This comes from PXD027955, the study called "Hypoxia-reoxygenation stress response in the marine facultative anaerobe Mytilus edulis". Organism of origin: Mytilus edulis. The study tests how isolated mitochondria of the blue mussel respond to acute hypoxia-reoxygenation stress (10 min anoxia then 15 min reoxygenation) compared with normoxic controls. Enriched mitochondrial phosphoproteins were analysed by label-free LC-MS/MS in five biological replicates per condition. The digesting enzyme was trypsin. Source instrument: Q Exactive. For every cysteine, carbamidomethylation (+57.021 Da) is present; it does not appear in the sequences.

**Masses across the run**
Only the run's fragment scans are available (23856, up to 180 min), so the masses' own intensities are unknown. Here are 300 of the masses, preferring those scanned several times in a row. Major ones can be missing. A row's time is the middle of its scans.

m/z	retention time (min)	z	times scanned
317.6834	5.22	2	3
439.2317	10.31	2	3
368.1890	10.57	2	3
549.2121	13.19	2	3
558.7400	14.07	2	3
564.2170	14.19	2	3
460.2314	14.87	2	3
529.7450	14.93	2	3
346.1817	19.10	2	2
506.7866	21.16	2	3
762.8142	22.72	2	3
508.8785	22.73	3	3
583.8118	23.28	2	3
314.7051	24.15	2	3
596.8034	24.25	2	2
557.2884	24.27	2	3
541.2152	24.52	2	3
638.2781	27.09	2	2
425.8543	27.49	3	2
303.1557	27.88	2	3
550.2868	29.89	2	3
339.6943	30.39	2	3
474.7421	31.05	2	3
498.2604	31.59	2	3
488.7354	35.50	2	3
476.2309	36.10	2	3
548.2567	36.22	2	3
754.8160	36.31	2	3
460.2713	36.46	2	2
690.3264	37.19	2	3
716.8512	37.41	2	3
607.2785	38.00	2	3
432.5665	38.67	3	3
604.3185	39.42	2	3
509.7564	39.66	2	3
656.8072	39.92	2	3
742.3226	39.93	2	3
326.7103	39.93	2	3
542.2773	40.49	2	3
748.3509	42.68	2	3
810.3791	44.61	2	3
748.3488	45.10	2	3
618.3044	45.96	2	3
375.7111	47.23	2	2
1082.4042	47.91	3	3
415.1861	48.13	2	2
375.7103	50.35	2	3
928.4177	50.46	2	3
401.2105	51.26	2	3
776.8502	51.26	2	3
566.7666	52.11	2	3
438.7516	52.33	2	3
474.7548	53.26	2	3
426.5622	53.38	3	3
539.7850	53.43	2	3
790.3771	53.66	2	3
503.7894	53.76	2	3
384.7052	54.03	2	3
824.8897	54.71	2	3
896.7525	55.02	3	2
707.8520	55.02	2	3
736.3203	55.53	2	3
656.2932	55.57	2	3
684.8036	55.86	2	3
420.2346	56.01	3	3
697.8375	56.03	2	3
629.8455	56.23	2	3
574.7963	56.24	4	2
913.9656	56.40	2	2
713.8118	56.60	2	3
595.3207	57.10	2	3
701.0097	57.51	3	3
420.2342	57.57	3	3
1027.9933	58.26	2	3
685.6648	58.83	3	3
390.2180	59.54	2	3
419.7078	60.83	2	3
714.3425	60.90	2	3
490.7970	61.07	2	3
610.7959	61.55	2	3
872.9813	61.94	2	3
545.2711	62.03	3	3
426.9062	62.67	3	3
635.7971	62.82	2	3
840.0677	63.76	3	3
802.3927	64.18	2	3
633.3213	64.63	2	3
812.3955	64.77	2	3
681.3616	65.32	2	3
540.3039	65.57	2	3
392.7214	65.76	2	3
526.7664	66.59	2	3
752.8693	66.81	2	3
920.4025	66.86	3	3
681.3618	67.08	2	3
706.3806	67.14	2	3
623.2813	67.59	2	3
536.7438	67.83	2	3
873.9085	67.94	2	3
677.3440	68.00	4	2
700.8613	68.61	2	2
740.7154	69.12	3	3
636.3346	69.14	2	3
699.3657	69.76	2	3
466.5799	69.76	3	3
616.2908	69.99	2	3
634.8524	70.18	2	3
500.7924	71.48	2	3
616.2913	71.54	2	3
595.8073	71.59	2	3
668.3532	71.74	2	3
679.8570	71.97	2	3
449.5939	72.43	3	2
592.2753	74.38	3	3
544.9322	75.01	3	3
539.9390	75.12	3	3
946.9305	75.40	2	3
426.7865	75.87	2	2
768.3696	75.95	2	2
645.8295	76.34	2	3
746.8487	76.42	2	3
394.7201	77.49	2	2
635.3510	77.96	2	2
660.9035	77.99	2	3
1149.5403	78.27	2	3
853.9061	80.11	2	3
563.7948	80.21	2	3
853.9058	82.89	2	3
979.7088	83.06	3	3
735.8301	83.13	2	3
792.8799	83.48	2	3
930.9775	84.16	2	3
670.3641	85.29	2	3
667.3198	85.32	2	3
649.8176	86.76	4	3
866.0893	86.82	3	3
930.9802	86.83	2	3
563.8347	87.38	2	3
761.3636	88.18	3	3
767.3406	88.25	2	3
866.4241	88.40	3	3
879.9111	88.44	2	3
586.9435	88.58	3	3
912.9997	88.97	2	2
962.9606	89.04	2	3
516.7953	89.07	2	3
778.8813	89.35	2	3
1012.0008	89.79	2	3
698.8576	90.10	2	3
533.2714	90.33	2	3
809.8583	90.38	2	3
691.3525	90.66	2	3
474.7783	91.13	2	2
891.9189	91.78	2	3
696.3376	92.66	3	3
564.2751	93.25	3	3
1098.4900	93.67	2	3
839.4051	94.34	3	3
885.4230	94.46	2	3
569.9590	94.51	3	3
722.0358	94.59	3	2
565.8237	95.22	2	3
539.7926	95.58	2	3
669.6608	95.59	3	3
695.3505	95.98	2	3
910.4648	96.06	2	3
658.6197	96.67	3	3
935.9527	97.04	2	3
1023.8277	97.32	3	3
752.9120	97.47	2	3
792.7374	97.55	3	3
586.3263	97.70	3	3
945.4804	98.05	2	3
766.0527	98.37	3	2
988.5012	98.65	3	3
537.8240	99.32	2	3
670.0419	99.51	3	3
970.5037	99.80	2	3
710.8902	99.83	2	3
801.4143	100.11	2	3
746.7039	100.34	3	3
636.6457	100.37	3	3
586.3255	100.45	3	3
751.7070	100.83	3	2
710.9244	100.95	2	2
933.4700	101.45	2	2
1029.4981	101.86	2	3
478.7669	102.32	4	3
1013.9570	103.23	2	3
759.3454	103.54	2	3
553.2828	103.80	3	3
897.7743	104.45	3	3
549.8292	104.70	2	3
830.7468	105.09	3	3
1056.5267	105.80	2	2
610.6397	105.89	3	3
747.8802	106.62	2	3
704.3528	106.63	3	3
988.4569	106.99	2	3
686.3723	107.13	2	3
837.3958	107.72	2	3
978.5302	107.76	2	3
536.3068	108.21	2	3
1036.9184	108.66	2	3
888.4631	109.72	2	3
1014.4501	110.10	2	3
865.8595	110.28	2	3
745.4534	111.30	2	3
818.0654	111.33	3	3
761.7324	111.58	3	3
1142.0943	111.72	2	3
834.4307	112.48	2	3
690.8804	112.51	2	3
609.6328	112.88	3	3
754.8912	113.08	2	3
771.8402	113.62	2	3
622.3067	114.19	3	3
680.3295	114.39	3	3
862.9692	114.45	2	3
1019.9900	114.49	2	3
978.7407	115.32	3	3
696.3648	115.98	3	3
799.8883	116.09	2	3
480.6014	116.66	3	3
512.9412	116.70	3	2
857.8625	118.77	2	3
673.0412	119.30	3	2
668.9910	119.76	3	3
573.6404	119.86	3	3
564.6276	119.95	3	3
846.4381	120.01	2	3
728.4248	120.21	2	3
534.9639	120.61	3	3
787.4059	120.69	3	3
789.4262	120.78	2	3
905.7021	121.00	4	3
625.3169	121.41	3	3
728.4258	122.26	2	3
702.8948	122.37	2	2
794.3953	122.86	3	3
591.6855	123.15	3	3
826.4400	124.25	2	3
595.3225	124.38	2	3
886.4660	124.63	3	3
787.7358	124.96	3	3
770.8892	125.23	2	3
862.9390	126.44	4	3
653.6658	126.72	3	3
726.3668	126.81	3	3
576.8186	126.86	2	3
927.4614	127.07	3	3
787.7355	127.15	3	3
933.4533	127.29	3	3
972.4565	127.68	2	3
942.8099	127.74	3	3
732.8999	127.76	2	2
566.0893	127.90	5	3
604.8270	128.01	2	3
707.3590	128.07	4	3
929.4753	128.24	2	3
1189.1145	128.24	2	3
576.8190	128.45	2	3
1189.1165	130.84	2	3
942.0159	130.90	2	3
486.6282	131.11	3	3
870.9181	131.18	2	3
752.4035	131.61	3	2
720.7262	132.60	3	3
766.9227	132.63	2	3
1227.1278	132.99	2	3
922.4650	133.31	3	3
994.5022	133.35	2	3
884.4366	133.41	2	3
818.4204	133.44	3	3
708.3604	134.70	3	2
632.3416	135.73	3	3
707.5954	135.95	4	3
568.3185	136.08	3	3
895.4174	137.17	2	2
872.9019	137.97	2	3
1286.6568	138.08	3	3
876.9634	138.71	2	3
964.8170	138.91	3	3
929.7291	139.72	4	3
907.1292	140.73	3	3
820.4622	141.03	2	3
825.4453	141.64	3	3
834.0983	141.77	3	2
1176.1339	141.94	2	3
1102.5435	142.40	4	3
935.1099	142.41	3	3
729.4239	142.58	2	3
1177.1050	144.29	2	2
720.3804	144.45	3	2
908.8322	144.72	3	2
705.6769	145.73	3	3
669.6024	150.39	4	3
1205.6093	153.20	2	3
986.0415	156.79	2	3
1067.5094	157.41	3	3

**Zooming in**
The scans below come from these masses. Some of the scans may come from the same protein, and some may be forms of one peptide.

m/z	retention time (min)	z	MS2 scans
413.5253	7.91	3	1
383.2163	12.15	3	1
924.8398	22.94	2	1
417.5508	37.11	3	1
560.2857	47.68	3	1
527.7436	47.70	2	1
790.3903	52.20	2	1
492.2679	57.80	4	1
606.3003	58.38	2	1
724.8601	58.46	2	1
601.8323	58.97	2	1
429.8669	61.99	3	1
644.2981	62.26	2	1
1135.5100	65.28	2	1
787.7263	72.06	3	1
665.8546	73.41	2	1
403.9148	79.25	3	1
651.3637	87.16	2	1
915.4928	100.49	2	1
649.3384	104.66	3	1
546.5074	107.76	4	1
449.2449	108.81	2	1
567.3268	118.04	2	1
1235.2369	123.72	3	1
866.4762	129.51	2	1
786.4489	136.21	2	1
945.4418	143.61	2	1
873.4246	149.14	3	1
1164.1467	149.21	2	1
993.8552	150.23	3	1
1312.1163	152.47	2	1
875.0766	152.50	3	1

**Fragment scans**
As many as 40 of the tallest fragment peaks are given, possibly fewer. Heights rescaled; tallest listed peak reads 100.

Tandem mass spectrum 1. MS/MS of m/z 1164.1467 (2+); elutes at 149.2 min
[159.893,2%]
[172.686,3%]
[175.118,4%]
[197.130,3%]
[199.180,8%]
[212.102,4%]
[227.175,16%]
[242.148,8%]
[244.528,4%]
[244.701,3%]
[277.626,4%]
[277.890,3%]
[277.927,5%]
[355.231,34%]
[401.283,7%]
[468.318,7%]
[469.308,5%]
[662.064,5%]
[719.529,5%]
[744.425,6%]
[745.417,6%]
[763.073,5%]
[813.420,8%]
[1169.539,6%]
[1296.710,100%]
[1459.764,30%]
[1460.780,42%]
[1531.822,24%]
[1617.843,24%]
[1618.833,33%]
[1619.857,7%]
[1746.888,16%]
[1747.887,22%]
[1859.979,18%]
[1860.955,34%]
Leading candidate: LLQILESAYPNVLEVEDLIR
Chance of being right: 99%
Protein: Winged helix-turn-helix domain-containing protein (MEDL_20272, A0A8S3RBI2)
Matched peaks: 1296.710 = y11, 355.231 = b3, 1459.764 = y12, 1617.843 = y14, 1747.887 = y15 isotope, 1859.979 = y16, 1746.888 = y15, 227.175 = b2, 242.148 = LQ internal, 199.180 = a2, 468.318 = b4, 401.283 = y3, 744.425 = y6, 175.118 = y1, 212.102 = PN internal

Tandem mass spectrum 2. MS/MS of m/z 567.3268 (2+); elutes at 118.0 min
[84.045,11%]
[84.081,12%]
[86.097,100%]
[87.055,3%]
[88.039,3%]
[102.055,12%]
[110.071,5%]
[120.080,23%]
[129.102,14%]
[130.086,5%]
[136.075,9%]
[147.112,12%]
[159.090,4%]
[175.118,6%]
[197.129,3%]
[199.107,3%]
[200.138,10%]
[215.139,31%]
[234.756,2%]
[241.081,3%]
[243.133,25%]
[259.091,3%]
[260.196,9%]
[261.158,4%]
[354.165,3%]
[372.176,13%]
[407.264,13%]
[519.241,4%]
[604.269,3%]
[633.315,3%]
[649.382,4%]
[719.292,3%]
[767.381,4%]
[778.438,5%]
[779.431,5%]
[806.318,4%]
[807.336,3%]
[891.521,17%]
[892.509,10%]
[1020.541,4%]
Leading candidate: IEIEEIFLK
Chance of being right: 99%
Protein: Phosphoinositide phospholipase C (MEDL_26753, A0A8S3RT83)
Matched peaks: 86.097 = imm(L/I), 215.139 = a2, 243.133 = b2, 120.080 = imm(F), 891.521 = y7, 129.102 = y1-H2O, 372.176 = EIE internal, 407.264 = y3, 84.081 = imm(K-NH3), 102.055 = imm(E), 147.112 = y1, 84.045 = imm(E-H2O), 260.196 = y2, 778.438 = y6, 130.086 = y1-NH3, 1020.541 = y8, 519.241 = EEIF internal, 261.158 = IF internal, 649.382 = y5, 241.081 = EE-H2O internal, 354.165 = EIE-H2O internal, 259.091 = EE internal

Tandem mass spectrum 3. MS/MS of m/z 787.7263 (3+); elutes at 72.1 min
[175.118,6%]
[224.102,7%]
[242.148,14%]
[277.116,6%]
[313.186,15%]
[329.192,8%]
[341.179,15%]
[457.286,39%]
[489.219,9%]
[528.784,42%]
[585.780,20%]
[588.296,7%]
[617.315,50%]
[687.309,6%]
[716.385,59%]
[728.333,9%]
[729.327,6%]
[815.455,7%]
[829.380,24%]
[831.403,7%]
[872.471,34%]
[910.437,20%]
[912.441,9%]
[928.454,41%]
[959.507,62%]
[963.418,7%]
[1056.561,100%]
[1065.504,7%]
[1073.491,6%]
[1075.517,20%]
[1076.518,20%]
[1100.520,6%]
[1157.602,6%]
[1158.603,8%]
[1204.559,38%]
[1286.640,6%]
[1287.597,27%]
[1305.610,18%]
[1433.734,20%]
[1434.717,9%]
Leading candidate: AAVYADHTVFETPSGVVCPGRK
Chance of being right: 98%
Protein: Apple domain-containing protein (MEDL_58046, A0A8S3UQX7)
Matched peaks: 1056.561 = y10, 959.507 = y9, 716.385 = y6, 617.315 = y5, 528.784 = y10 2+, 928.454 = b9, 457.286 = y4, 1204.559 = b11, 872.471 = y8, 1287.597 = b12-H2O, 829.380 = b8, 1433.734 = y13, 1076.518 = b10 isotope, 910.437 = b9-H2O, 1075.517 = b10, 1305.610 = b12, 341.179 = PSGV internal, 242.148 = b3, 728.333 = b7, 1158.603 = y11 isotope, 815.455 = y7, 1286.640 = y12, 1157.602 = y11, 277.116 = FE internal

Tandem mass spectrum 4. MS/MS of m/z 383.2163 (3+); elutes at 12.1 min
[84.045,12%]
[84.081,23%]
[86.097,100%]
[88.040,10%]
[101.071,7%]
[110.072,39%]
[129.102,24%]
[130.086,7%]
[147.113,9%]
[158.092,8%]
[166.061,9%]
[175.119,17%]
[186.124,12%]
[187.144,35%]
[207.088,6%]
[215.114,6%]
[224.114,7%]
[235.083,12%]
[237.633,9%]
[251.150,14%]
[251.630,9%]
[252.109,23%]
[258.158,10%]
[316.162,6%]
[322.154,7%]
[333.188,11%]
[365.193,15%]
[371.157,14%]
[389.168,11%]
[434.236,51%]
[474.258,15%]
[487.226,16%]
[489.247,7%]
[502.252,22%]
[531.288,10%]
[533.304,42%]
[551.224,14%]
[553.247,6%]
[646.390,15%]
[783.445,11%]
Leading candidate: IHNHLVTTGR
Chance of being right: 99%
Protein: Glutathione peroxidase (MEDL_57120, A0A8S3UFQ4)
Matched peaks: 86.097 = imm(L/I), 434.236 = y4, 533.304 = y5, 110.072 = imm(H), 252.109 = HN internal, 502.252 = b4, 175.119 = y1, 646.390 = y6, 365.193 = b3, 474.258 = a4, 251.150 = b2, 783.445 = y7, 333.188 = y3, 389.168 = HNH internal, 251.630 = b4 2+, 158.092 = y1-NH3, 224.114 = HN-CO internal, 316.162 = y3-NH3, 215.114 = y2-NH3

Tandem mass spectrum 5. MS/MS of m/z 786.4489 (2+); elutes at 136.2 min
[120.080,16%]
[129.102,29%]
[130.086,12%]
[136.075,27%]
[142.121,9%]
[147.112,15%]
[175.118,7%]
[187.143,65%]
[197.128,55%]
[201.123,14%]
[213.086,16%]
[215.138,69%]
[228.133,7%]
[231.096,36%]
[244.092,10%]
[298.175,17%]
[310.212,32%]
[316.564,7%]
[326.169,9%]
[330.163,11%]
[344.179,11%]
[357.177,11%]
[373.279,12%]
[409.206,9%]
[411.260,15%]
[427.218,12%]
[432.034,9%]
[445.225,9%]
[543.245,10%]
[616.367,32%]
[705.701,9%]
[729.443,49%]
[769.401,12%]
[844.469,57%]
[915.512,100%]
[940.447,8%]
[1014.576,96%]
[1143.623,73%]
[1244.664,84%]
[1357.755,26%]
Leading candidate: LTLTEVADLNELLK
Chance of being right: 99%
Protein: Large ribosomal subunit protein bL12m (MEDL_32114, A0A8S3SKF7)
Matched peaks: 915.512 = y8, 1014.576 = y9, 1244.664 = y11, 1143.623 = y10, 215.138 = b2, 187.143 = a2, 844.469 = y7, 197.128 = b2-H2O, 729.443 = y6, 231.096 = TE internal, 616.367 = y5, 310.212 = b3-H2O, 129.102 = y1-H2O, 1357.755 = y12, 213.086 = TE-H2O internal, 147.112 = y1, 411.260 = b4-H2O, 373.279 = y3, 130.086 = y1-NH3, 344.179 = LTE internal, 357.177 = LNE internal, 330.163 = TEV internal, 244.092 = NE internal, 445.225 = TLTE internal, 326.169 = LTE-H2O internal, 228.133 = LN internal

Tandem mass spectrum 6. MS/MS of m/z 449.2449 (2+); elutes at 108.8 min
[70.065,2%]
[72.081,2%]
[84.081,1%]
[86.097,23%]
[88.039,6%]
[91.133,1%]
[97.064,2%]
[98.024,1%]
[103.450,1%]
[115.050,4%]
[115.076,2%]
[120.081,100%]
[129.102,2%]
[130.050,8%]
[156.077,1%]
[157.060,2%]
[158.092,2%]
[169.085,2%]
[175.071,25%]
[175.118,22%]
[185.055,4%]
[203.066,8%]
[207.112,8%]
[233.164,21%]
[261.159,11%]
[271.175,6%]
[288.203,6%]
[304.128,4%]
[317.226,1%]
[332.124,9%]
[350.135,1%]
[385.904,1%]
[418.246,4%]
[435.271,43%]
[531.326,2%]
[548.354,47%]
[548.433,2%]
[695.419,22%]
Leading candidate: DSFLFIR
Chance of being right: 99%
Protein: Winged helix-turn-helix domain-containing protein (MEDL_20272, A0A8S3RBI2)
Matched peaks: 120.081 = imm(F), 548.354 = y4, 435.271 = y3, 175.071 = a2, 86.097 = imm(L/I), 695.419 = y5, 175.118 = y1, 233.164 = FL-CO internal, 261.159 = FL internal, 332.124 = b3-H2O, 203.066 = b2, 288.203 = y2, 88.039 = a1, 271.175 = y2-NH3, 185.055 = b2-H2O, 418.246 = y3-NH3, 158.092 = y1-NH3, 531.326 = y4-NH3, 350.135 = b3

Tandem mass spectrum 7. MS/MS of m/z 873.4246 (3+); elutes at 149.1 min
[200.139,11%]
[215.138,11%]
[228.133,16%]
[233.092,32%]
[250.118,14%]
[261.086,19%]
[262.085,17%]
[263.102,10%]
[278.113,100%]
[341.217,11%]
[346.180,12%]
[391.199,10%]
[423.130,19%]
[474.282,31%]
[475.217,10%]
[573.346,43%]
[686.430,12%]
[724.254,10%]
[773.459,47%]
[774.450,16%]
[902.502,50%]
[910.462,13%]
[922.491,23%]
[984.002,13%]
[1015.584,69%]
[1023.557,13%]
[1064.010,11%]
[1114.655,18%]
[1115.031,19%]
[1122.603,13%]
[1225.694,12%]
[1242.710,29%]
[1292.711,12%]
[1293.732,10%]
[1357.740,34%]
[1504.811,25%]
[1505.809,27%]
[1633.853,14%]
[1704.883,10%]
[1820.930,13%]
Leading candidate: YNITCFDAEFDQVLESIVGNRK
Chance of being right: 99%
Protein: Winged helix-turn-helix domain-containing protein (MEDL_20272, A0A8S3RBI2)
Matched peaks: 278.113 = b2, 1015.584 = y9, 902.502 = y8, 773.459 = y7, 573.346 = y5, 1357.740 = y12, 474.282 = y4, 1242.710 = y11, 1505.809 = y13 isotope, 1504.811 = y13, 423.130 = CFD internal, 261.086 = b2-NH3, 1114.655 = y10, 262.085 = TC internal, 228.133 = NI internal, 250.118 = a2, 1633.853 = y14, 910.462 = y16 2+, 984.002 = y17 2+, 1225.694 = y11-NH3, 686.430 = y6, 215.138 = IT internal, 200.139 = NI-CO internal, 1064.010 = y18 2+, 341.217 = QVL internal, 1704.883 = y15, 475.217 = b4-NH3, 391.199 = b3, 263.102 = FD internal

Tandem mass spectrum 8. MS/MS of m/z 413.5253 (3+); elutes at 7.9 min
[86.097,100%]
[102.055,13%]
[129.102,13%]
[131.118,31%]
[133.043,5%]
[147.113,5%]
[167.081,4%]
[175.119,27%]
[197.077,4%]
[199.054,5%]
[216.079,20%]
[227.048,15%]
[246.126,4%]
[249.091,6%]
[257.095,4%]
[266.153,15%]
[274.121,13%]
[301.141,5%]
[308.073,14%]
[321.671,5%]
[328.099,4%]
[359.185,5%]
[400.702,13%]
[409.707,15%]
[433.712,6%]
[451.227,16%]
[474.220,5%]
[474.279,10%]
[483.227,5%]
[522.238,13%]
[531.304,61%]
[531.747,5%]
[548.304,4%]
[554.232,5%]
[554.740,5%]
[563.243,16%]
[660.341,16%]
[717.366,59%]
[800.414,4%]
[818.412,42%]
Leading candidate: LCM[+15.9949]TGEGGNKR
Chance of being right: 99%
Protein: alanine transaminase (MEDL_40792, A0A8S3T1M6)
Matched peaks: 86.097 = imm(L/I), 531.304 = y5, 717.366 = y7, 818.412 = y8, 175.119 = y1, 451.227 = y9-CH4SO 2+, 660.341 = y6, 563.243 = y10 2+, 266.153 = y5 2+, 409.707 = y8 2+, 308.073 = CM[+15.9949] internal, 274.121 = b2, 400.702 = y8-H2O 2+, 102.055 = imm(E), 474.279 = y4, 249.091 = M[+15.9949]T internal, 474.220 = y9-H2O 2+, 133.043 = imm(C(cam)), 359.185 = y7 2+, 483.227 = y9 2+, 321.671 = y6-H2O 2+, 554.232 = y10-H2O 2+, 246.126 = a2

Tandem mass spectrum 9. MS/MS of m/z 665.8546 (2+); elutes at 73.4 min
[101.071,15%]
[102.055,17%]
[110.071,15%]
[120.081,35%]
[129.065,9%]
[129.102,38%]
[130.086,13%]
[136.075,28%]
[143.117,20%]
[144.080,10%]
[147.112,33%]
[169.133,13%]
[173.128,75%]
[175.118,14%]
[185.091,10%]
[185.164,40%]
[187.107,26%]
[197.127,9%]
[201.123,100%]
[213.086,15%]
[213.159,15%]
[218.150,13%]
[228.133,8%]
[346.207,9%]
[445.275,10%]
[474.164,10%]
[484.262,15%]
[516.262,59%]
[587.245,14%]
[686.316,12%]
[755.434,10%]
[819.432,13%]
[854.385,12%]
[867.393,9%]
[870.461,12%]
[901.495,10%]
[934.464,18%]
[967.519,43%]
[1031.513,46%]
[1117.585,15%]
Leading candidate: SLVPDM[+15.9949]NLVQAK
Chance of being right: 99%
Protein: Large ribosomal subunit protein bL12m (MEDL_32114, A0A8S3SKF7)
Matched peaks: 201.123 = b2, 173.128 = a2, 516.262 = y9 2+, 1031.513 = y9, 967.519 = y9-CH4SO, 185.164 = LV-CO internal, 129.102 = y1-H2O, 147.112 = y1, 934.464 = y8, 213.086 = PD internal, 213.159 = LV internal, 484.262 = y9-CH4SO 2+, 101.071 = imm(Q), 587.245 = PDM[+15.9949]NL internal, 819.432 = y7, 169.133 = VP-CO internal, 218.150 = y2, 130.086 = y1-NH3, 870.461 = y8-CH4SO, 686.316 = PDM[+15.9949]NLV internal, 185.091 = PD-CO internal, 445.275 = y4, 755.434 = y7-CH4SO, 474.164 = PDM[+15.9949]N internal, 197.127 = VP internal, 346.207 = y3, 228.133 = NL internal

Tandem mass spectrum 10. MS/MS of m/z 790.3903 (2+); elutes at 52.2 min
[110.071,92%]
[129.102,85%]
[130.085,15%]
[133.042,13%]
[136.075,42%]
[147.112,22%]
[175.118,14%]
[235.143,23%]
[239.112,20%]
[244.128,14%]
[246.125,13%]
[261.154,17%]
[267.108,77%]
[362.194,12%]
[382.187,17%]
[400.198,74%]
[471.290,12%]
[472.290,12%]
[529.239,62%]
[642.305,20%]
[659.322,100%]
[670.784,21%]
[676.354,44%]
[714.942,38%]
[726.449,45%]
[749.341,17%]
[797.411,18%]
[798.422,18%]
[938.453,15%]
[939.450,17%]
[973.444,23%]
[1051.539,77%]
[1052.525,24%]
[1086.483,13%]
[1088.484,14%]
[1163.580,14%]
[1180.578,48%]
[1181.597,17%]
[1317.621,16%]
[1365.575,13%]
Leading candidate: YVHELFDKADTNK
Chance of being right: 99%
Protein: Phosphoinositide phospholipase C (MEDL_26753, A0A8S3RT83)
Matched peaks: 659.322 = y11 2+, 110.071 = imm(H), 129.102 = y1-H2O, 267.108 = HE internal, 1051.539 = y9, 400.198 = b3, 529.239 = b4, 1180.578 = y10, 676.354 = y6, 136.075 = imm(Y), 235.143 = a2, 147.112 = y1, 239.112 = HE-CO internal, 939.450 = y8 isotope, 261.154 = y2, 382.187 = b3-H2O, 938.453 = y8, 130.085 = y1-NH3, 244.128 = y2-NH3

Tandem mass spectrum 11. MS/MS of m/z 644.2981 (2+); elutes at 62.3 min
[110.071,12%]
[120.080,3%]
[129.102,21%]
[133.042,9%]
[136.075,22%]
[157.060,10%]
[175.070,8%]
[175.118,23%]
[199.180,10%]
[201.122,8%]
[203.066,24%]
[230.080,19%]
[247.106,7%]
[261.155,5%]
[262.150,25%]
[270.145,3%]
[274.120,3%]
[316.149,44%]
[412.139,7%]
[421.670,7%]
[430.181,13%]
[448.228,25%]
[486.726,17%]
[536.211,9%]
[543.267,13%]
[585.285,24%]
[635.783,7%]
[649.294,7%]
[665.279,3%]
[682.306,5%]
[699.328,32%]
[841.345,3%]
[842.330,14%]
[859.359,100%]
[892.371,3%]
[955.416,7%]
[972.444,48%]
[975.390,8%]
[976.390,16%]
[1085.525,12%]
Leading candidate: SDLLCNHWSR
Chance of being right: 99%
Protein: Apple domain-containing protein (MEDL_58046, A0A8S3UQX7)
Matched peaks: 859.359 = y6, 972.444 = y7, 316.149 = b3, 699.328 = y5, 448.228 = y3, 262.150 = y2, 203.066 = b2, 585.285 = y4, 175.118 = y1, 486.726 = y7 2+, 842.330 = y6-NH3, 430.181 = y6 2+, 543.267 = y8 2+, 110.071 = imm(H), 1085.525 = y8, 133.042 = imm(C(cam)), 175.070 = a2, 412.139 = CNH internal, 635.783 = precursor-NH3 2+, 421.670 = y6-NH3 2+, 955.416 = y7-NH3, 682.306 = y5-NH3, 274.120 = LC internal, 841.345 = y6-H2O

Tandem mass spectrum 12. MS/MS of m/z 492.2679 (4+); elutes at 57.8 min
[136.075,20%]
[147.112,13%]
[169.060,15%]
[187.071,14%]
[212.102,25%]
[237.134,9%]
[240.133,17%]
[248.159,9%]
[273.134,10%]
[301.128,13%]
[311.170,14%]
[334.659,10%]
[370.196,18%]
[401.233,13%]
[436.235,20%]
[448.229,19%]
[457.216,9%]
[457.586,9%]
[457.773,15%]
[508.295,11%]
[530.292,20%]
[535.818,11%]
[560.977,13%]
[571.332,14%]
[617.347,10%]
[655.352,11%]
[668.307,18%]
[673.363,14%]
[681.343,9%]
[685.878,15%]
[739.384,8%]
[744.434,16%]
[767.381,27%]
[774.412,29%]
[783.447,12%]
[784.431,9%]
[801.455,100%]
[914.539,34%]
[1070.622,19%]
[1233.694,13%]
Leading candidate: EGVPNVHYGVIGSGRPVTK
Chance of being right: 99%
Protein: Winged helix-turn-helix domain-containing protein (MEDL_20272, A0A8S3RBI2)
Matched peaks: 801.455 = y8, 914.539 = y9, 212.102 = PN internal, 136.075 = imm(Y), 1070.622 = y11, 448.229 = PNVH internal, 744.434 = y7, 457.773 = y9 2+, 685.878 = y13 2+, 169.060 = b2-H2O, 187.071 = b2, 311.170 = VPN internal, 560.977 = y16 3+, 401.233 = y8 2+, 147.112 = y1, 1233.694 = y12, 301.128 = HY internal, 783.447 = y8-H2O, 535.818 = y11 2+, 617.347 = y12 2+, 273.134 = HY-CO internal, 784.431 = y8-NH3, 457.216 = VHYG internal, 248.159 = y2, 457.586 = y13 3+, 237.134 = VH internal

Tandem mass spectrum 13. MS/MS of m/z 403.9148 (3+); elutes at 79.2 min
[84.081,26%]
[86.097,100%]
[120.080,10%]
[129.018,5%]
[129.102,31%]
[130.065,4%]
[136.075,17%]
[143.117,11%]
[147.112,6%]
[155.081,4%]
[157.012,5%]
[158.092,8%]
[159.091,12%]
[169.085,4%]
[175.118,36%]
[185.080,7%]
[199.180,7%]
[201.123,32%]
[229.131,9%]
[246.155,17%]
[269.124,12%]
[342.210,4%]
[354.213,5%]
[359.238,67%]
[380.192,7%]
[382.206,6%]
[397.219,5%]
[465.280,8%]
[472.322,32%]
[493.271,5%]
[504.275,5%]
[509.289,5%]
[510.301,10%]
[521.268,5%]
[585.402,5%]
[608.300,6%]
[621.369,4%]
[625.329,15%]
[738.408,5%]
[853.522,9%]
Leading candidate: DIKPGNLLLAR
Chance of being right: 99%
Protein: non-specific serine/threonine protein kinase (MEDL_32151, A0A8S3SA43)
Matched peaks: 86.097 = imm(L/I), 359.238 = y3, 175.118 = y1, 472.322 = y4, 201.123 = a2, 84.081 = imm(K-NH3), 246.155 = y2, 625.329 = b6, 269.124 = PGN internal, 853.522 = y8, 229.131 = y2-NH3, 158.092 = y1-NH3, 382.206 = PGNL internal, 608.300 = b6-NH3, 738.408 = b7, 493.271 = b5-H2O, 397.219 = KPGN internal, 585.402 = y5, 155.081 = PG internal, 342.210 = y3-NH3

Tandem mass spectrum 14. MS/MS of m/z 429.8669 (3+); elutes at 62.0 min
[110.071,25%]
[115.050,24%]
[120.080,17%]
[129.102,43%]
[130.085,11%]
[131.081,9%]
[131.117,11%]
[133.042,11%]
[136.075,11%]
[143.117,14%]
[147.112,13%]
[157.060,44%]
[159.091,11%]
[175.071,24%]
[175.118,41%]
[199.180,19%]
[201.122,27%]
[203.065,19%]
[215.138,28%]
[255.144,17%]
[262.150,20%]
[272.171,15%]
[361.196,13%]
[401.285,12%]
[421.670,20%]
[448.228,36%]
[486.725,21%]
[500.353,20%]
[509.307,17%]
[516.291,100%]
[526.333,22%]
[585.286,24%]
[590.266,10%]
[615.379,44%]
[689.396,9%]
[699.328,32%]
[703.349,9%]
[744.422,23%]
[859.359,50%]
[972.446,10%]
Same neutral mass as scan 11, at another charge and at about the same time. Shared peaks include that scan's y1, y2, y3, y4, y5, y6, y7 and y7 2+.
Leading candidate: SDLLCNHWSR
Chance of being right: 99%
Protein: Apple domain-containing protein (MEDL_58046, A0A8S3UQX7)
Matched peaks: 859.359 = y6, 175.118 = y1, 448.228 = y3, 699.328 = y5, 110.071 = imm(H), 175.071 = a2, 585.286 = y4, 486.725 = y7 2+, 262.150 = y2, 421.670 = y6-NH3 2+, 203.065 = b2, 133.042 = imm(C(cam)), 159.091 = imm(W), 972.446 = y7

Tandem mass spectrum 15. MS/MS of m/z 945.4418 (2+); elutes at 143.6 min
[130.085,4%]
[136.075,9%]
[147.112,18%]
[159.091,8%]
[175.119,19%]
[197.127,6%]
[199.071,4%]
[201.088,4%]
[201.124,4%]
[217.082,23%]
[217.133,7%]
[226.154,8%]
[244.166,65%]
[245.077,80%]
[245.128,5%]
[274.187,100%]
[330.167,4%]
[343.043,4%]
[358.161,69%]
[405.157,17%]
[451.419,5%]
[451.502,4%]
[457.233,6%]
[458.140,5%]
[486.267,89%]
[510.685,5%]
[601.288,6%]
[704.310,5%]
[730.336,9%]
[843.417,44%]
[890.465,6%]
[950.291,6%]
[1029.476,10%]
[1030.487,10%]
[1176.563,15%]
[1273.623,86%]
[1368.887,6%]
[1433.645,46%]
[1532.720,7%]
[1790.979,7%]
Leading candidate: DELVCPFWIEDPDVR
Chance of being right: 99%
Protein: chitin synthase (MEDL_55860, A0A8S3UN33)
Matched peaks: 274.187 = y2, 486.267 = y4, 1273.623 = y10, 245.077 = b2, 358.161 = b3, 1433.645 = y11, 843.417 = y7, 217.082 = a2, 175.119 = y1, 405.157 = CPF internal, 1176.563 = y9, 730.336 = y6, 159.091 = imm(W), 217.133 = PF-CO internal, 1532.720 = y12, 601.288 = y5, 457.233 = b4, 245.128 = PF internal, 330.167 = a3

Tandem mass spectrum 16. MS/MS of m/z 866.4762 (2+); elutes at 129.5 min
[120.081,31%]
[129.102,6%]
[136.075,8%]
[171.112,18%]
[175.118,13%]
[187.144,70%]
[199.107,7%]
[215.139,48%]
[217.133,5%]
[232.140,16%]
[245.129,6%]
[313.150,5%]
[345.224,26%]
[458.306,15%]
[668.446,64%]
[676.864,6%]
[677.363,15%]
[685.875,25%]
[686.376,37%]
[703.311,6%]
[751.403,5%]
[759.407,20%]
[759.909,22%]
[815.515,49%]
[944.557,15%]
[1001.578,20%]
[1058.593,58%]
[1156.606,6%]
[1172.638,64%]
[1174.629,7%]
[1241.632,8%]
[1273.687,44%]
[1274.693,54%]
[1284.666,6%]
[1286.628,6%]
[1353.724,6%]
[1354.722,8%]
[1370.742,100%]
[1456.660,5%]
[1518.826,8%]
Leading candidate: TIFPTNGGEFPLILGR
Chance of being right: 99%
Protein: NAD(P)H oxidoreductase RTN4IP1, mitochondrial (MEDL_58556, A0A8S3UJP3)
Matched peaks: 1370.742 = y13, 187.144 = a2, 668.446 = y6, 1172.638 = y11, 1058.593 = y10, 1274.693 = y12 isotope, 815.515 = y7, 215.139 = b2, 1273.687 = y12, 686.376 = y13 2+ isotope, 120.081 = imm(F), 345.224 = y3, 685.875 = y13 2+, 759.909 = y14 2+ isotope, 1001.578 = y9, 759.407 = y14 2+, 171.112 = LG internal, 232.140 = y2, 458.306 = y4, 677.363 = y13-NH3 2+, 944.557 = y8, 175.118 = y1, 1354.722 = y13-NH3 isotope, 199.107 = PT internal, 1353.724 = y13-NH3, 245.129 = FP internal, 676.864 = y13-H2O 2+, 217.133 = FP-CO internal, 313.150 = PTN internal

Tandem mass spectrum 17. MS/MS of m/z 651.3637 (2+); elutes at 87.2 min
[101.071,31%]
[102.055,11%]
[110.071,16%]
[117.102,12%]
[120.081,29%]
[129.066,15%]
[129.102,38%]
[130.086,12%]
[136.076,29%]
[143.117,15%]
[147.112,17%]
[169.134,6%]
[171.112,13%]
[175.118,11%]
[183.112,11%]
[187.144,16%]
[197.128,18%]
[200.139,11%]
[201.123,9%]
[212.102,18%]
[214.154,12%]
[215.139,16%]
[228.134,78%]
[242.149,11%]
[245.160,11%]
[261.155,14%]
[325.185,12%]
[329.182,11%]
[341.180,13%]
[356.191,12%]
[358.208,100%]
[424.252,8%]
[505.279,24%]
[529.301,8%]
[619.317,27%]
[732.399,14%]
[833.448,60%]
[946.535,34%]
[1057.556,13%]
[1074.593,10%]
Leading candidate: GAVQITLNFPNK
Chance of being right: 50%
Next best: GAVQITINFPNK, 50%
These differ only by I and L, which have the same mass.
Protein: Apple domain-containing protein (MEDL_58046, A0A8S3UQX7)
Matched peaks under the best match: 358.208 = y3, 228.134 = b3, 833.448 = y7, 129.102 = y1-H2O, 946.535 = y8, 101.071 = a2, 120.081 = imm(F), 619.317 = y5, 505.279 = y4, 212.102 = PN internal, 197.128 = IT-H2O internal, 147.112 = y1, 215.139 = IT internal, 187.144 = IT-CO internal, 129.066 = b2, 143.117 = AV-CO internal, 261.155 = y2, 732.399 = y6, 341.180 = y3-NH3, 171.112 = AV internal, 356.191 = b4, 130.086 = y1-NH3, 214.154 = QI-CO internal, 200.139 = a3, 329.182 = TLN internal, 242.149 = QI internal, 1074.593 = y9

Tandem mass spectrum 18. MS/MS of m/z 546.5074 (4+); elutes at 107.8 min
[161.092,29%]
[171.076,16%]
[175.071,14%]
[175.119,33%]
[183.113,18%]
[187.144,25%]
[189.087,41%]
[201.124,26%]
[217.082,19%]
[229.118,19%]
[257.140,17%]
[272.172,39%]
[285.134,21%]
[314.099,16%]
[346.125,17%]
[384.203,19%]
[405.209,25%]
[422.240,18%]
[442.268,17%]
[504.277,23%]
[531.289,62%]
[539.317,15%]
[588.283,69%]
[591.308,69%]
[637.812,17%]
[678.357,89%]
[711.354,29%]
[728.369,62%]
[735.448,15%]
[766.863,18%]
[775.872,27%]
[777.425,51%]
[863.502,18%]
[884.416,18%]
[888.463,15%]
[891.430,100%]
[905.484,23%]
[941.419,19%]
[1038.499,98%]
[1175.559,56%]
Leading candidate: STLDSEEFVHFYHSVTER
Chance of being right: 99%
Protein: Phosphoinositide phospholipase C (MEDL_26753, A0A8S3RT83)
Matched peaks: 891.430 = y7, 1038.499 = y8, 591.308 = y5, 588.283 = y9 2+, 728.369 = y6, 1175.559 = y9, 189.087 = b2, 175.119 = y1, 161.092 = a2, 711.354 = y11 2+, 775.872 = y12 2+, 201.124 = VT internal, 405.209 = y3, 504.277 = y4, 285.134 = HF internal, 217.082 = SE internal, 941.419 = y15 2+, 384.203 = FVH internal, 229.118 = LD internal, 183.113 = VT-H2O internal, 766.863 = y12-H2O 2+, 257.140 = HF-CO internal, 637.812 = y10 2+, 346.125 = SEE internal, 171.076 = b2-H2O

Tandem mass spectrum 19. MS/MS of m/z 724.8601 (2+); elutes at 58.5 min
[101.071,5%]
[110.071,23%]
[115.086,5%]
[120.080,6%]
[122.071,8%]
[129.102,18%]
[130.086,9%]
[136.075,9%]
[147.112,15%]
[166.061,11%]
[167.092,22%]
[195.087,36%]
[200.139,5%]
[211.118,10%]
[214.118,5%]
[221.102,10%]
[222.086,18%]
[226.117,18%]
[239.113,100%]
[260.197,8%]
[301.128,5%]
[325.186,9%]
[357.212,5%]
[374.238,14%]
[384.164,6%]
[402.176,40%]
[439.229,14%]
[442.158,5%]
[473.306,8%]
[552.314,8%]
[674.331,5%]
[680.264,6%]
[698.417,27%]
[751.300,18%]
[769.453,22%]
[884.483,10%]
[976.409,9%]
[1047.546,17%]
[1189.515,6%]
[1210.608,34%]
Leading candidate: THYYDAPQVNIK
Chance of being right: 99%
Protein: Apple domain-containing protein (MEDL_58046, A0A8S3UQX7)
Matched peaks: 239.113 = b2, 402.176 = b3, 1210.608 = y10, 698.417 = y6, 110.071 = imm(H), 769.453 = y7, 751.300 = b6, 129.102 = y1-H2O, 226.117 = PQ internal, 1047.546 = y9, 147.112 = y1, 439.229 = PQVN internal, 374.238 = y3, 884.483 = y8, 211.118 = a2, 221.102 = b2-H2O, 325.186 = PQV internal, 136.075 = imm(Y), 976.409 = b8, 130.086 = y1-NH3, 260.197 = y2, 473.306 = y4, 552.314 = PQVNI internal, 680.264 = b5, 384.164 = b3-H2O, 1189.515 = b10, 301.128 = HY internal, 101.071 = imm(Q), 357.212 = y3-NH3, 674.331 = y11 2+, 214.118 = VN internal, 442.158 = YYD internal

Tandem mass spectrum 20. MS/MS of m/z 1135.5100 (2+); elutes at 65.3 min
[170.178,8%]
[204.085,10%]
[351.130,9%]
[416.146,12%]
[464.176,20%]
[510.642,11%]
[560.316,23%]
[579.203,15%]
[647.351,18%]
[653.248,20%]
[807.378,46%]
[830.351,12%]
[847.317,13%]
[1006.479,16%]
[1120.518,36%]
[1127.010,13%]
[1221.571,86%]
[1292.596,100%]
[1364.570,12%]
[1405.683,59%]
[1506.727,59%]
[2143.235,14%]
Leading candidate: YGQDDGQTLATNAQCSHYLK
Chance of being right: 99%
Protein: Apple domain-containing protein (MEDL_58046, A0A8S3UQX7)
Matched peaks: 1292.596 = y11, 1221.571 = y10, 1405.683 = y12, 1506.727 = y13, 807.378 = y6, 1120.518 = y9, 560.316 = y4, 464.176 = b4, 647.351 = y5, 1006.479 = y8, 579.203 = b5, 847.317 = b8-H2O, 1127.010 = precursor-NH3 2+

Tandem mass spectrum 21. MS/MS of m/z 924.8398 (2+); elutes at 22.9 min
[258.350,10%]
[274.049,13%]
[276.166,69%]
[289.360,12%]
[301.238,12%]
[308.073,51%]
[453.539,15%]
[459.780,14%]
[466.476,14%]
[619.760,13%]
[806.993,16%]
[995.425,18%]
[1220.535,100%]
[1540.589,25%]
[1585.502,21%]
Leading candidate: CM[+15.9949]CCPQSGTETEDTR as its M+1 isotope
Chance of being right: 85%
Protein: chitin synthase (MEDL_55860, A0A8S3UN33)
Matched peaks: 1220.535 = y11, 276.166 = y2, 308.073 = b2, 1540.589 = y13, 995.425 = y9

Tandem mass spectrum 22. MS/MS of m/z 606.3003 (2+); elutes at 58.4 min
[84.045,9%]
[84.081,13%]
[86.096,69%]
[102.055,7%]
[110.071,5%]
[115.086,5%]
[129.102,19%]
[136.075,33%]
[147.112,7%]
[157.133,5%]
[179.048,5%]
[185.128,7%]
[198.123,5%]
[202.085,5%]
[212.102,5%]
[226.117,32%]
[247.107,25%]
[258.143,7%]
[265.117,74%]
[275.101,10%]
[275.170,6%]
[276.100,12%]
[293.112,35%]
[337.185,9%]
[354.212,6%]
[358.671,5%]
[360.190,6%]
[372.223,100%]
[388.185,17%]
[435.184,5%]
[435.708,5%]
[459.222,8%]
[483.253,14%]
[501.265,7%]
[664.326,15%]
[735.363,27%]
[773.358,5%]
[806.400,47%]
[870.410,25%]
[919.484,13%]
Leading candidate: EYIAAYEPQK
Chance of being right: 99%
Protein: Phosphoinositide phospholipase C (MEDL_26753, A0A8S3RT83)
Matched peaks: 372.223 = y3, 265.117 = a2, 86.096 = imm(L/I), 806.400 = y7, 293.112 = b2, 136.075 = imm(Y), 226.117 = PQ internal, 735.363 = y6, 129.102 = y1-H2O, 388.185 = b3-H2O, 664.326 = y5, 483.253 = y4-H2O, 84.081 = imm(K-NH3), 919.484 = y8, 275.101 = b2-H2O, 84.045 = imm(E-H2O), 459.222 = b4-H2O, 258.143 = y2-NH3, 102.055 = a1, 185.128 = IA internal, 147.112 = y1, 501.265 = y4, 275.170 = y2, 354.212 = y3-H2O, 435.184 = AAYE internal, 157.133 = IA-CO internal, 198.123 = PQ-CO internal

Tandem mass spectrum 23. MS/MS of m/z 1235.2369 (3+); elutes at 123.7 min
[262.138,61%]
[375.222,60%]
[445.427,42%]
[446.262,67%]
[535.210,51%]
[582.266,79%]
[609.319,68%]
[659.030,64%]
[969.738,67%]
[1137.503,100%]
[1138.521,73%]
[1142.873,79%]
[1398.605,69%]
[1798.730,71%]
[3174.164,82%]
Leading candidate: YDFRPSGQWPYGNNDAAAEIHDFNTGVAYAIDK as its M+1 isotope
Chance of being right: 40%
Next best: YDFRPSGQWPYGNN[+0.9840]DAAAEIHDFNTGVAYAIDK, 10%; YDFRPSGQWPYGN[+0.9840]NDAAAEIHDFNTGVAYAIDK, 10%
The extra dalton could be deamidation or an isotope peak.
Protein: Apple domain-containing protein (MEDL_58046, A0A8S3UQX7), if the peptide is right
Matched peaks under the best match: 1137.503 = b9, 582.266 = b4, 609.319 = y5, 446.262 = y4, 262.138 = y2, 375.222 = y3

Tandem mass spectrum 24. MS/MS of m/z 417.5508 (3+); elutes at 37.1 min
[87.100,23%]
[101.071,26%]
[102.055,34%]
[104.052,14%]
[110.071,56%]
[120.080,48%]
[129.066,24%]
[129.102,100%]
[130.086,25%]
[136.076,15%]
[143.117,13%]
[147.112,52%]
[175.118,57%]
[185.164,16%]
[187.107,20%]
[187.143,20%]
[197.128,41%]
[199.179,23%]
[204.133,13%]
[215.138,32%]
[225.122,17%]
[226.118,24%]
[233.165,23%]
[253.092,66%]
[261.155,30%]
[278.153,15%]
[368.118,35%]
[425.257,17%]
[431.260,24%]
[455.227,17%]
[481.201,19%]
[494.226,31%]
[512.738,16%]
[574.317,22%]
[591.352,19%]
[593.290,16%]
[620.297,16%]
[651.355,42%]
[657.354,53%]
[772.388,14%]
Leading candidate: IIDHDPEGLNK
Chance of being right: 99%
Protein: Phosphoinositide phospholipase C (MEDL_26753, A0A8S3RT83)
Matched peaks: 129.102 = y1-H2O, 110.071 = imm(H), 657.354 = y6, 147.112 = y1, 368.118 = DHD internal, 102.055 = imm(E), 261.155 = y2, 130.086 = y1-NH3, 431.260 = y4, 199.179 = a2, 481.201 = IDHD internal, 455.227 = y8 2+, 512.738 = y9 2+, 772.388 = y7

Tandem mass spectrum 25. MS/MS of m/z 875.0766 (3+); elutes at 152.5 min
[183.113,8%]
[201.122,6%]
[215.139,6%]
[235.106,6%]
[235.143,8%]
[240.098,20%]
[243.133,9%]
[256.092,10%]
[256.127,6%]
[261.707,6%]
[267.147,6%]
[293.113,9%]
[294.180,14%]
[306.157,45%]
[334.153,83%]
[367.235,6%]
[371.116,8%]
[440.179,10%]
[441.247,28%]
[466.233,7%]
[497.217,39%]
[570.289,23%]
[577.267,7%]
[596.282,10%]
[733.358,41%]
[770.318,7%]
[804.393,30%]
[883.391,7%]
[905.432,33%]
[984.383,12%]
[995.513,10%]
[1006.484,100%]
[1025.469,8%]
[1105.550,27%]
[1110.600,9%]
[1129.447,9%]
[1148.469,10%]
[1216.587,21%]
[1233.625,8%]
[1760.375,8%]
Leading candidate: FWYVDGTDYLEQVTTAYEFFK as its M+1 isotope
Chance of being right: 99%
Protein: Winged helix-turn-helix domain-containing protein (MEDL_20272, A0A8S3RBI2)
Matched peaks: 1006.484 = y8, 334.153 = b2, 306.157 = a2, 733.358 = y5, 497.217 = b3, 905.432 = y7, 804.393 = y6, 441.247 = y3, 1105.550 = y9, 570.289 = y4, 1216.587 = y10-NH3, 294.180 = y2, 440.179 = YEF internal, 596.282 = b4, 243.133 = LE internal, 1129.447 = b9-H2O, 293.113 = YE internal, 183.113 = VT-H2O internal, 235.106 = AY internal, 201.122 = VT internal, 215.139 = LE-CO internal

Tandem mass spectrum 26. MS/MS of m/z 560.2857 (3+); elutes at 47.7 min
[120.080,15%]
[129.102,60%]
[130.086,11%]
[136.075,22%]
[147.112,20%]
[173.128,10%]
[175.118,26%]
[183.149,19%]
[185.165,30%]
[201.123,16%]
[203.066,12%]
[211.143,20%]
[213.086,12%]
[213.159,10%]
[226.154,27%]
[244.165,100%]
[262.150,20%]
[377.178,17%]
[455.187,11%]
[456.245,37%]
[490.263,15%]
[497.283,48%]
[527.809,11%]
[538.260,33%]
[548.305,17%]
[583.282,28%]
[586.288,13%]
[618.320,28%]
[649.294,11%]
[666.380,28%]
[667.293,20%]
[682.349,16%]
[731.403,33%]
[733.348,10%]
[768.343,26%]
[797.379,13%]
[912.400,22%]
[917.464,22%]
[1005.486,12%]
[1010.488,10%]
Leading candidate: KPQNDVDDTPIPDPK
Chance of being right: 90%
Protein: non-specific serine/threonine protein kinase (MEDL_32151, A0A8S3SA43)
Matched peaks: 244.165 = y2, 129.102 = y1-H2O, 456.245 = y4, 583.282 = b5, 666.380 = y6, 226.154 = b2, 912.400 = b8, 147.112 = y1, 682.349 = b6, 797.379 = b7, 130.086 = y1-NH3, 455.187 = PQND internal

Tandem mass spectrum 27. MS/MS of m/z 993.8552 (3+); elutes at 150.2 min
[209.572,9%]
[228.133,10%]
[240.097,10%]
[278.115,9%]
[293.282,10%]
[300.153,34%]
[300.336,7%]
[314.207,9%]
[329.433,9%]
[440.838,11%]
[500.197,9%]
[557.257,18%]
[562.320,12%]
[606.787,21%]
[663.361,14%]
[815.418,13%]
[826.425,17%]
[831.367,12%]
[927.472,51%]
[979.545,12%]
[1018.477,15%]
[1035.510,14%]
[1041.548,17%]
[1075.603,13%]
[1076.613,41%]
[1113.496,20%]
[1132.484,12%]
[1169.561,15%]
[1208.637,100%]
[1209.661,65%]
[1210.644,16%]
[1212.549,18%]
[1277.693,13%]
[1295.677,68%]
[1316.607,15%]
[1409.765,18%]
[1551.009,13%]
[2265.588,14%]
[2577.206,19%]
Leading candidate: EGIISTDDAQTVLEVLSPAITYTSVQTK
Chance of being right: 90%
Protein: DST (MEDL_9185, A0A8S3QHD7)
Matched peaks: 1208.637 = y11, 1295.677 = y12, 927.472 = y8, 300.153 = b3, 1113.496 = b11-H2O, 826.425 = y7, 663.361 = y6, 831.367 = b8, 562.320 = y5, 228.133 = VQ internal, 314.207 = IIS internal

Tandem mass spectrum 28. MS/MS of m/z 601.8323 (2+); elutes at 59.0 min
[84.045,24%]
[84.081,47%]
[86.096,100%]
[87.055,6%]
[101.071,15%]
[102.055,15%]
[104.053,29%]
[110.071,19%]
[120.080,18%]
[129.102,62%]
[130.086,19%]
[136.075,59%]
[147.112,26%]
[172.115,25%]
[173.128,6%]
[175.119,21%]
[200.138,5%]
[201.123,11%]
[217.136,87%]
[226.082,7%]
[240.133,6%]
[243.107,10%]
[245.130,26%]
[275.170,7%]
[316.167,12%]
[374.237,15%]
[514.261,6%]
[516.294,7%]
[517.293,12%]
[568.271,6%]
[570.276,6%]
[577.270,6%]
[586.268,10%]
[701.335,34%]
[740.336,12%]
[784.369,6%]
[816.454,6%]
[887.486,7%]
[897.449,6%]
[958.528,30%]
Leading candidate: MLAATNNINIK
Chance of being right: 99%
Protein: MRPS35 (MEDL_56066, A0A8S3UMS9)
Matched peaks: 86.096 = imm(L/I), 217.136 = a2, 129.102 = y1-H2O, 84.081 = imm(K-NH3), 958.528 = y9, 104.053 = imm(M), 147.112 = y1, 245.130 = b2, 130.086 = y1-NH3, 374.237 = y3, 316.167 = b3, 887.486 = y8, 816.454 = y7, 87.055 = imm(N)

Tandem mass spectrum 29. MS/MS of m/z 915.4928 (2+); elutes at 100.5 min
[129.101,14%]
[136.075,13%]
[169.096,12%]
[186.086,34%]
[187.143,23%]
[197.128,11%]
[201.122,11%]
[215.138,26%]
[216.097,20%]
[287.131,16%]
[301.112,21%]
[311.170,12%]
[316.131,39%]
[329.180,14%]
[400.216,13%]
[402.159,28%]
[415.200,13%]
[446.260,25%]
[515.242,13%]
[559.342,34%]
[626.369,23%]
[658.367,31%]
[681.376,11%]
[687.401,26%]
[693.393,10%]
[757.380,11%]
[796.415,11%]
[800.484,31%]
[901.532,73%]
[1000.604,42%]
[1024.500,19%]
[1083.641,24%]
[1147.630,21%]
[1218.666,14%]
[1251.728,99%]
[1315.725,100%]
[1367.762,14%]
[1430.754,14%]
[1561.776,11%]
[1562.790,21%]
Leading candidate: ITNADPAM[+15.9949]VTIQLGELK
Chance of being right: 90%
Protein: Winged helix-turn-helix domain-containing protein (MEDL_20272, A0A8S3RBI2)
Matched peaks: 1315.725 = y12, 1251.728 = y12-CH4SO, 901.532 = y8, 1000.604 = y9, 316.131 = PAM[+15.9949] internal, 186.086 = NA internal, 559.342 = y5, 658.367 = y12 2+, 800.484 = y7, 402.159 = TNAD internal, 687.401 = y6, 215.138 = b2, 446.260 = y4, 1083.641 = y10-CH4SO, 187.143 = a2, 626.369 = y12-CH4SO 2+, 1147.630 = y10, 301.112 = NAD internal, 216.097 = TN internal, 287.131 = TNA internal, 129.101 = y1-H2O, 1218.666 = y11, 1430.754 = y13, 329.180 = b3, 415.200 = PAM[+15.9949]V internal, 400.216 = b4, 515.242 = b5, 311.170 = b3-H2O, 169.096 = PA internal, 197.128 = b2-H2O, 201.122 = VT internal

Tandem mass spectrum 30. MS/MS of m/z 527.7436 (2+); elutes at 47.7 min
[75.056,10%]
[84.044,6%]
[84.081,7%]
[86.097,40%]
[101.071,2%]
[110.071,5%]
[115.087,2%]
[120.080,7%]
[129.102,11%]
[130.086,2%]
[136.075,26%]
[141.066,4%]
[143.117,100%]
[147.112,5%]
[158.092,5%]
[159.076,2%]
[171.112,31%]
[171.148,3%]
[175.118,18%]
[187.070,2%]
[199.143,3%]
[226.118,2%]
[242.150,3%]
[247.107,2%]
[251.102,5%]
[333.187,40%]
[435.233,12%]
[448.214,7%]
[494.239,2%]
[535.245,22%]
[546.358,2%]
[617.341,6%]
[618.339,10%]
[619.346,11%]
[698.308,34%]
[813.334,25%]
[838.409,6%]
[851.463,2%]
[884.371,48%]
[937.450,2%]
Leading candidate: GIADYSDGTR
Chance of being right: 99%
Protein: Winged helix-turn-helix domain-containing protein (MEDL_20272, A0A8S3RBI2)
Matched peaks: 143.117 = a2, 884.371 = y8, 333.187 = y3, 86.097 = imm(L/I), 698.308 = y6, 171.112 = b2, 136.075 = imm(Y), 813.334 = y7, 535.245 = y5, 175.118 = y1, 448.214 = y4, 251.102 = YS internal, 158.092 = y1-NH3, 141.066 = GT-H2O internal, 242.150 = b3, 159.076 = GT internal, 187.070 = AD internal

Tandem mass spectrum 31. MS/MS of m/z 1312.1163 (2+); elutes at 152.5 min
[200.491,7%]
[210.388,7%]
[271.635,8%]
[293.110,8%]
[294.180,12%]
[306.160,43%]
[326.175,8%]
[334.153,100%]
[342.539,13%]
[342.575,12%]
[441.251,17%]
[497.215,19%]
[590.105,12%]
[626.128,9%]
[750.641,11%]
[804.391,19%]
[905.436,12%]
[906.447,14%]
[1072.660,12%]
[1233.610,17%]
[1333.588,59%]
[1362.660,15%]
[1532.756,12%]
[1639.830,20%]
Leading candidate: FWYVDGTDYLEQVTTAYEFFK as its M+1 isotope
Chance of being right: 90%
Protein: Winged helix-turn-helix domain-containing protein (MEDL_20272, A0A8S3RBI2)
Matched peaks: 334.153 = b2, 306.160 = a2, 804.391 = y6, 497.215 = b3, 1233.610 = y10, 441.251 = y3, 1362.660 = y11, 906.447 = y7 isotope, 905.436 = y7, 294.180 = y2, 293.110 = YE internal

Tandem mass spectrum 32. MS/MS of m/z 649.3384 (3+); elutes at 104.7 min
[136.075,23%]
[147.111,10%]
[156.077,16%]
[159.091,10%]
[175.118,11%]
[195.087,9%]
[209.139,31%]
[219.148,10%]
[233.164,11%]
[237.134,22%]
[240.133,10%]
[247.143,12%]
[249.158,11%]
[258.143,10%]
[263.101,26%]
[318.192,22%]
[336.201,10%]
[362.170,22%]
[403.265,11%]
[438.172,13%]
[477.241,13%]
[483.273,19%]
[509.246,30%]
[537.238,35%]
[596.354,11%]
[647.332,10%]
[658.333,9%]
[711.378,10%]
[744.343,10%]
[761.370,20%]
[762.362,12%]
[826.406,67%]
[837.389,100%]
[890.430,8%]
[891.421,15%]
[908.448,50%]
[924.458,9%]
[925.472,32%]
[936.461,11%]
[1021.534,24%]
Leading candidate: HVVFLDDVIFNDEKQK
Chance of being right: 99%
Protein: non-specific serine/threonine protein kinase (MEDL_32151, A0A8S3SA43)
Matched peaks: 826.406 = b7, 908.448 = y7, 925.472 = b8, 209.139 = a2, 1021.534 = y8, 237.134 = b2, 318.192 = b3-H2O, 761.370 = y6, 483.273 = b4, 891.421 = y7-NH3, 247.143 = VF internal, 403.265 = y3, 596.354 = b5, 647.332 = y5, 258.143 = y2-NH3, 147.111 = y1, 711.378 = b6, 744.343 = y6-NH3, 336.201 = b3, 219.148 = VF-CO internal, 890.430 = y7-H2O

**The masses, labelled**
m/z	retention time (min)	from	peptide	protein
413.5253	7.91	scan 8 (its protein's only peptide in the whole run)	LCM[+15.9949]TGEGGNKR	alanine transaminase (A0A8S3T1M6) (rests on one peptide)
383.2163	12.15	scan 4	IHNHLVTTGR	Glutathione peroxidase (A0A8S3UFQ4)
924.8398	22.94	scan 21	CM[+15.9949]CCPQSGTETEDTR as its M+1 isotope	chitin synthase (A0A8S3UN33)
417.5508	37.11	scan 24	IIDHDPEGLNK	Phosphoinositide phospholipase C (A0A8S3RT83)
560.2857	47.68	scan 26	KPQNDVDDTPIPDPK	non-specific serine/threonine protein kinase (A0A8S3SA43)
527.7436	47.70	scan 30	GIADYSDGTR	Winged helix-turn-helix domain-containing protein (A0A8S3RBI2)
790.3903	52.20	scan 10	YVHELFDKADTNK	Phosphoinositide phospholipase C (A0A8S3RT83)
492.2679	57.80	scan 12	EGVPNVHYGVIGSGRPVTK	Winged helix-turn-helix domain-containing protein (A0A8S3RBI2)
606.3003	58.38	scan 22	EYIAAYEPQK	Phosphoinositide phospholipase C (A0A8S3RT83)
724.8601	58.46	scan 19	THYYDAPQVNIK	Apple domain-containing protein (A0A8S3UQX7)
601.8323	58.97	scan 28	MLAATNNINIK	MRPS35 (A0A8S3UMS9)
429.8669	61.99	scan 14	SDLLCNHWSR	Apple domain-containing protein (A0A8S3UQX7)
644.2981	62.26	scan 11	SDLLCNHWSR	Apple domain-containing protein (A0A8S3UQX7)
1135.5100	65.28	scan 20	YGQDDGQTLATNAQCSHYLK	Apple domain-containing protein (A0A8S3UQX7)
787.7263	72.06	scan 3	AAVYADHTVFETPSGVVCPGRK	Apple domain-containing protein (A0A8S3UQX7)
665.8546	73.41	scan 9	SLVPDM[+15.9949]NLVQAK	Large ribosomal subunit protein bL12m (A0A8S3SKF7)
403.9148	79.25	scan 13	DIKPGNLLLAR	non-specific serine/threonine protein kinase (A0A8S3SA43)
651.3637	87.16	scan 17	GAVQITLNFPNK (I or L uncertain)	Apple domain-containing protein (A0A8S3UQX7)
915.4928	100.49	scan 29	ITNADPAM[+15.9949]VTIQLGELK	Winged helix-turn-helix domain-containing protein (A0A8S3RBI2)
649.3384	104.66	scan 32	HVVFLDDVIFNDEKQK	non-specific serine/threonine protein kinase (A0A8S3SA43)
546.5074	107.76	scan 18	STLDSEEFVHFYHSVTER	Phosphoinositide phospholipase C (A0A8S3RT83)
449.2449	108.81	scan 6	DSFLFIR	Winged helix-turn-helix domain-containing protein (A0A8S3RBI2)
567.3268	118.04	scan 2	IEIEEIFLK	Phosphoinositide phospholipase C (A0A8S3RT83)
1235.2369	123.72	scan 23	YDFRPSGQWPYGNNDAAAEIHDFNTGVAYAIDK as its M+1 isotope (only a guess)	Apple domain-containing protein (A0A8S3UQX7), if the peptide is right
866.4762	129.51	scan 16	TIFPTNGGEFPLILGR	NAD(P)H oxidoreductase RTN4IP1, mitochondrial (A0A8S3UJP3)
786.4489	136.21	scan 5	LTLTEVADLNELLK	Large ribosomal subunit protein bL12m (A0A8S3SKF7)
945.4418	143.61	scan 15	DELVCPFWIEDPDVR	chitin synthase (A0A8S3UN33)
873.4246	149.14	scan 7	YNITCFDAEFDQVLESIVGNRK	Winged helix-turn-helix domain-containing protein (A0A8S3RBI2)
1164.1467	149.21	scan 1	LLQILESAYPNVLEVEDLIR	Winged helix-turn-helix domain-containing protein (A0A8S3RBI2)
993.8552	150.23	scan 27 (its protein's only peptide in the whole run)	EGIISTDDAQTVLEVLSPAITYTSVQTK	DST (A0A8S3QHD7) (rests on one peptide)
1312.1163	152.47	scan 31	FWYVDGTDYLEQVTTAYEFFK as its M+1 isotope	Winged helix-turn-helix domain-containing protein (A0A8S3RBI2)
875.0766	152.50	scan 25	FWYVDGTDYLEQVTTAYEFFK as its M+1 isotope	Winged helix-turn-helix domain-containing protein (A0A8S3RBI2)

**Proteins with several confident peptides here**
- Scans 1, 6, 7, 12, 25, 29, 30 and 31: 7 peptides of Winged helix-turn-helix domain-containing protein (MEDL_20272, A0A8S3RBI2). These scans cover residues 148-168, 236-272, 534-552 and 564-602 of its 635 residues.
- Scans 2, 10, 18, 22 and 24: 5 peptides of Phosphoinositide phospholipase C (MEDL_26753, A0A8S3RT83). These scans cover residues 213-225, 231-257, 289-298 and 587-597 of its 633 residues.
- Scans 3, 11, 14, 17, 19 and 20: 5 peptides of Apple domain-containing protein (MEDL_58046, A0A8S3UQX7). These scans cover residues 61-82, 426-445, 471-482 and 645-666 of its 823 residues. Scan 23 may belong here too.
- Scans 5 and 9: 2 peptides of Large ribosomal subunit protein bL12m (MEDL_32114, A0A8S3SKF7). These scans cover residues 67-80 and 138-149 of its 185 residues.
- Scans 13, 26 and 32: 3 peptides of non-specific serine/threonine protein kinase (MEDL_32151, A0A8S3SA43). These scans cover residues 125-140, 192-202 and 385-399 of its 416 residues.
- Scans 15 and 21: 2 peptides of chitin synthase (MEDL_55860, A0A8S3UN33). These scans cover residues 717-731 and 810-824 of its 846 residues.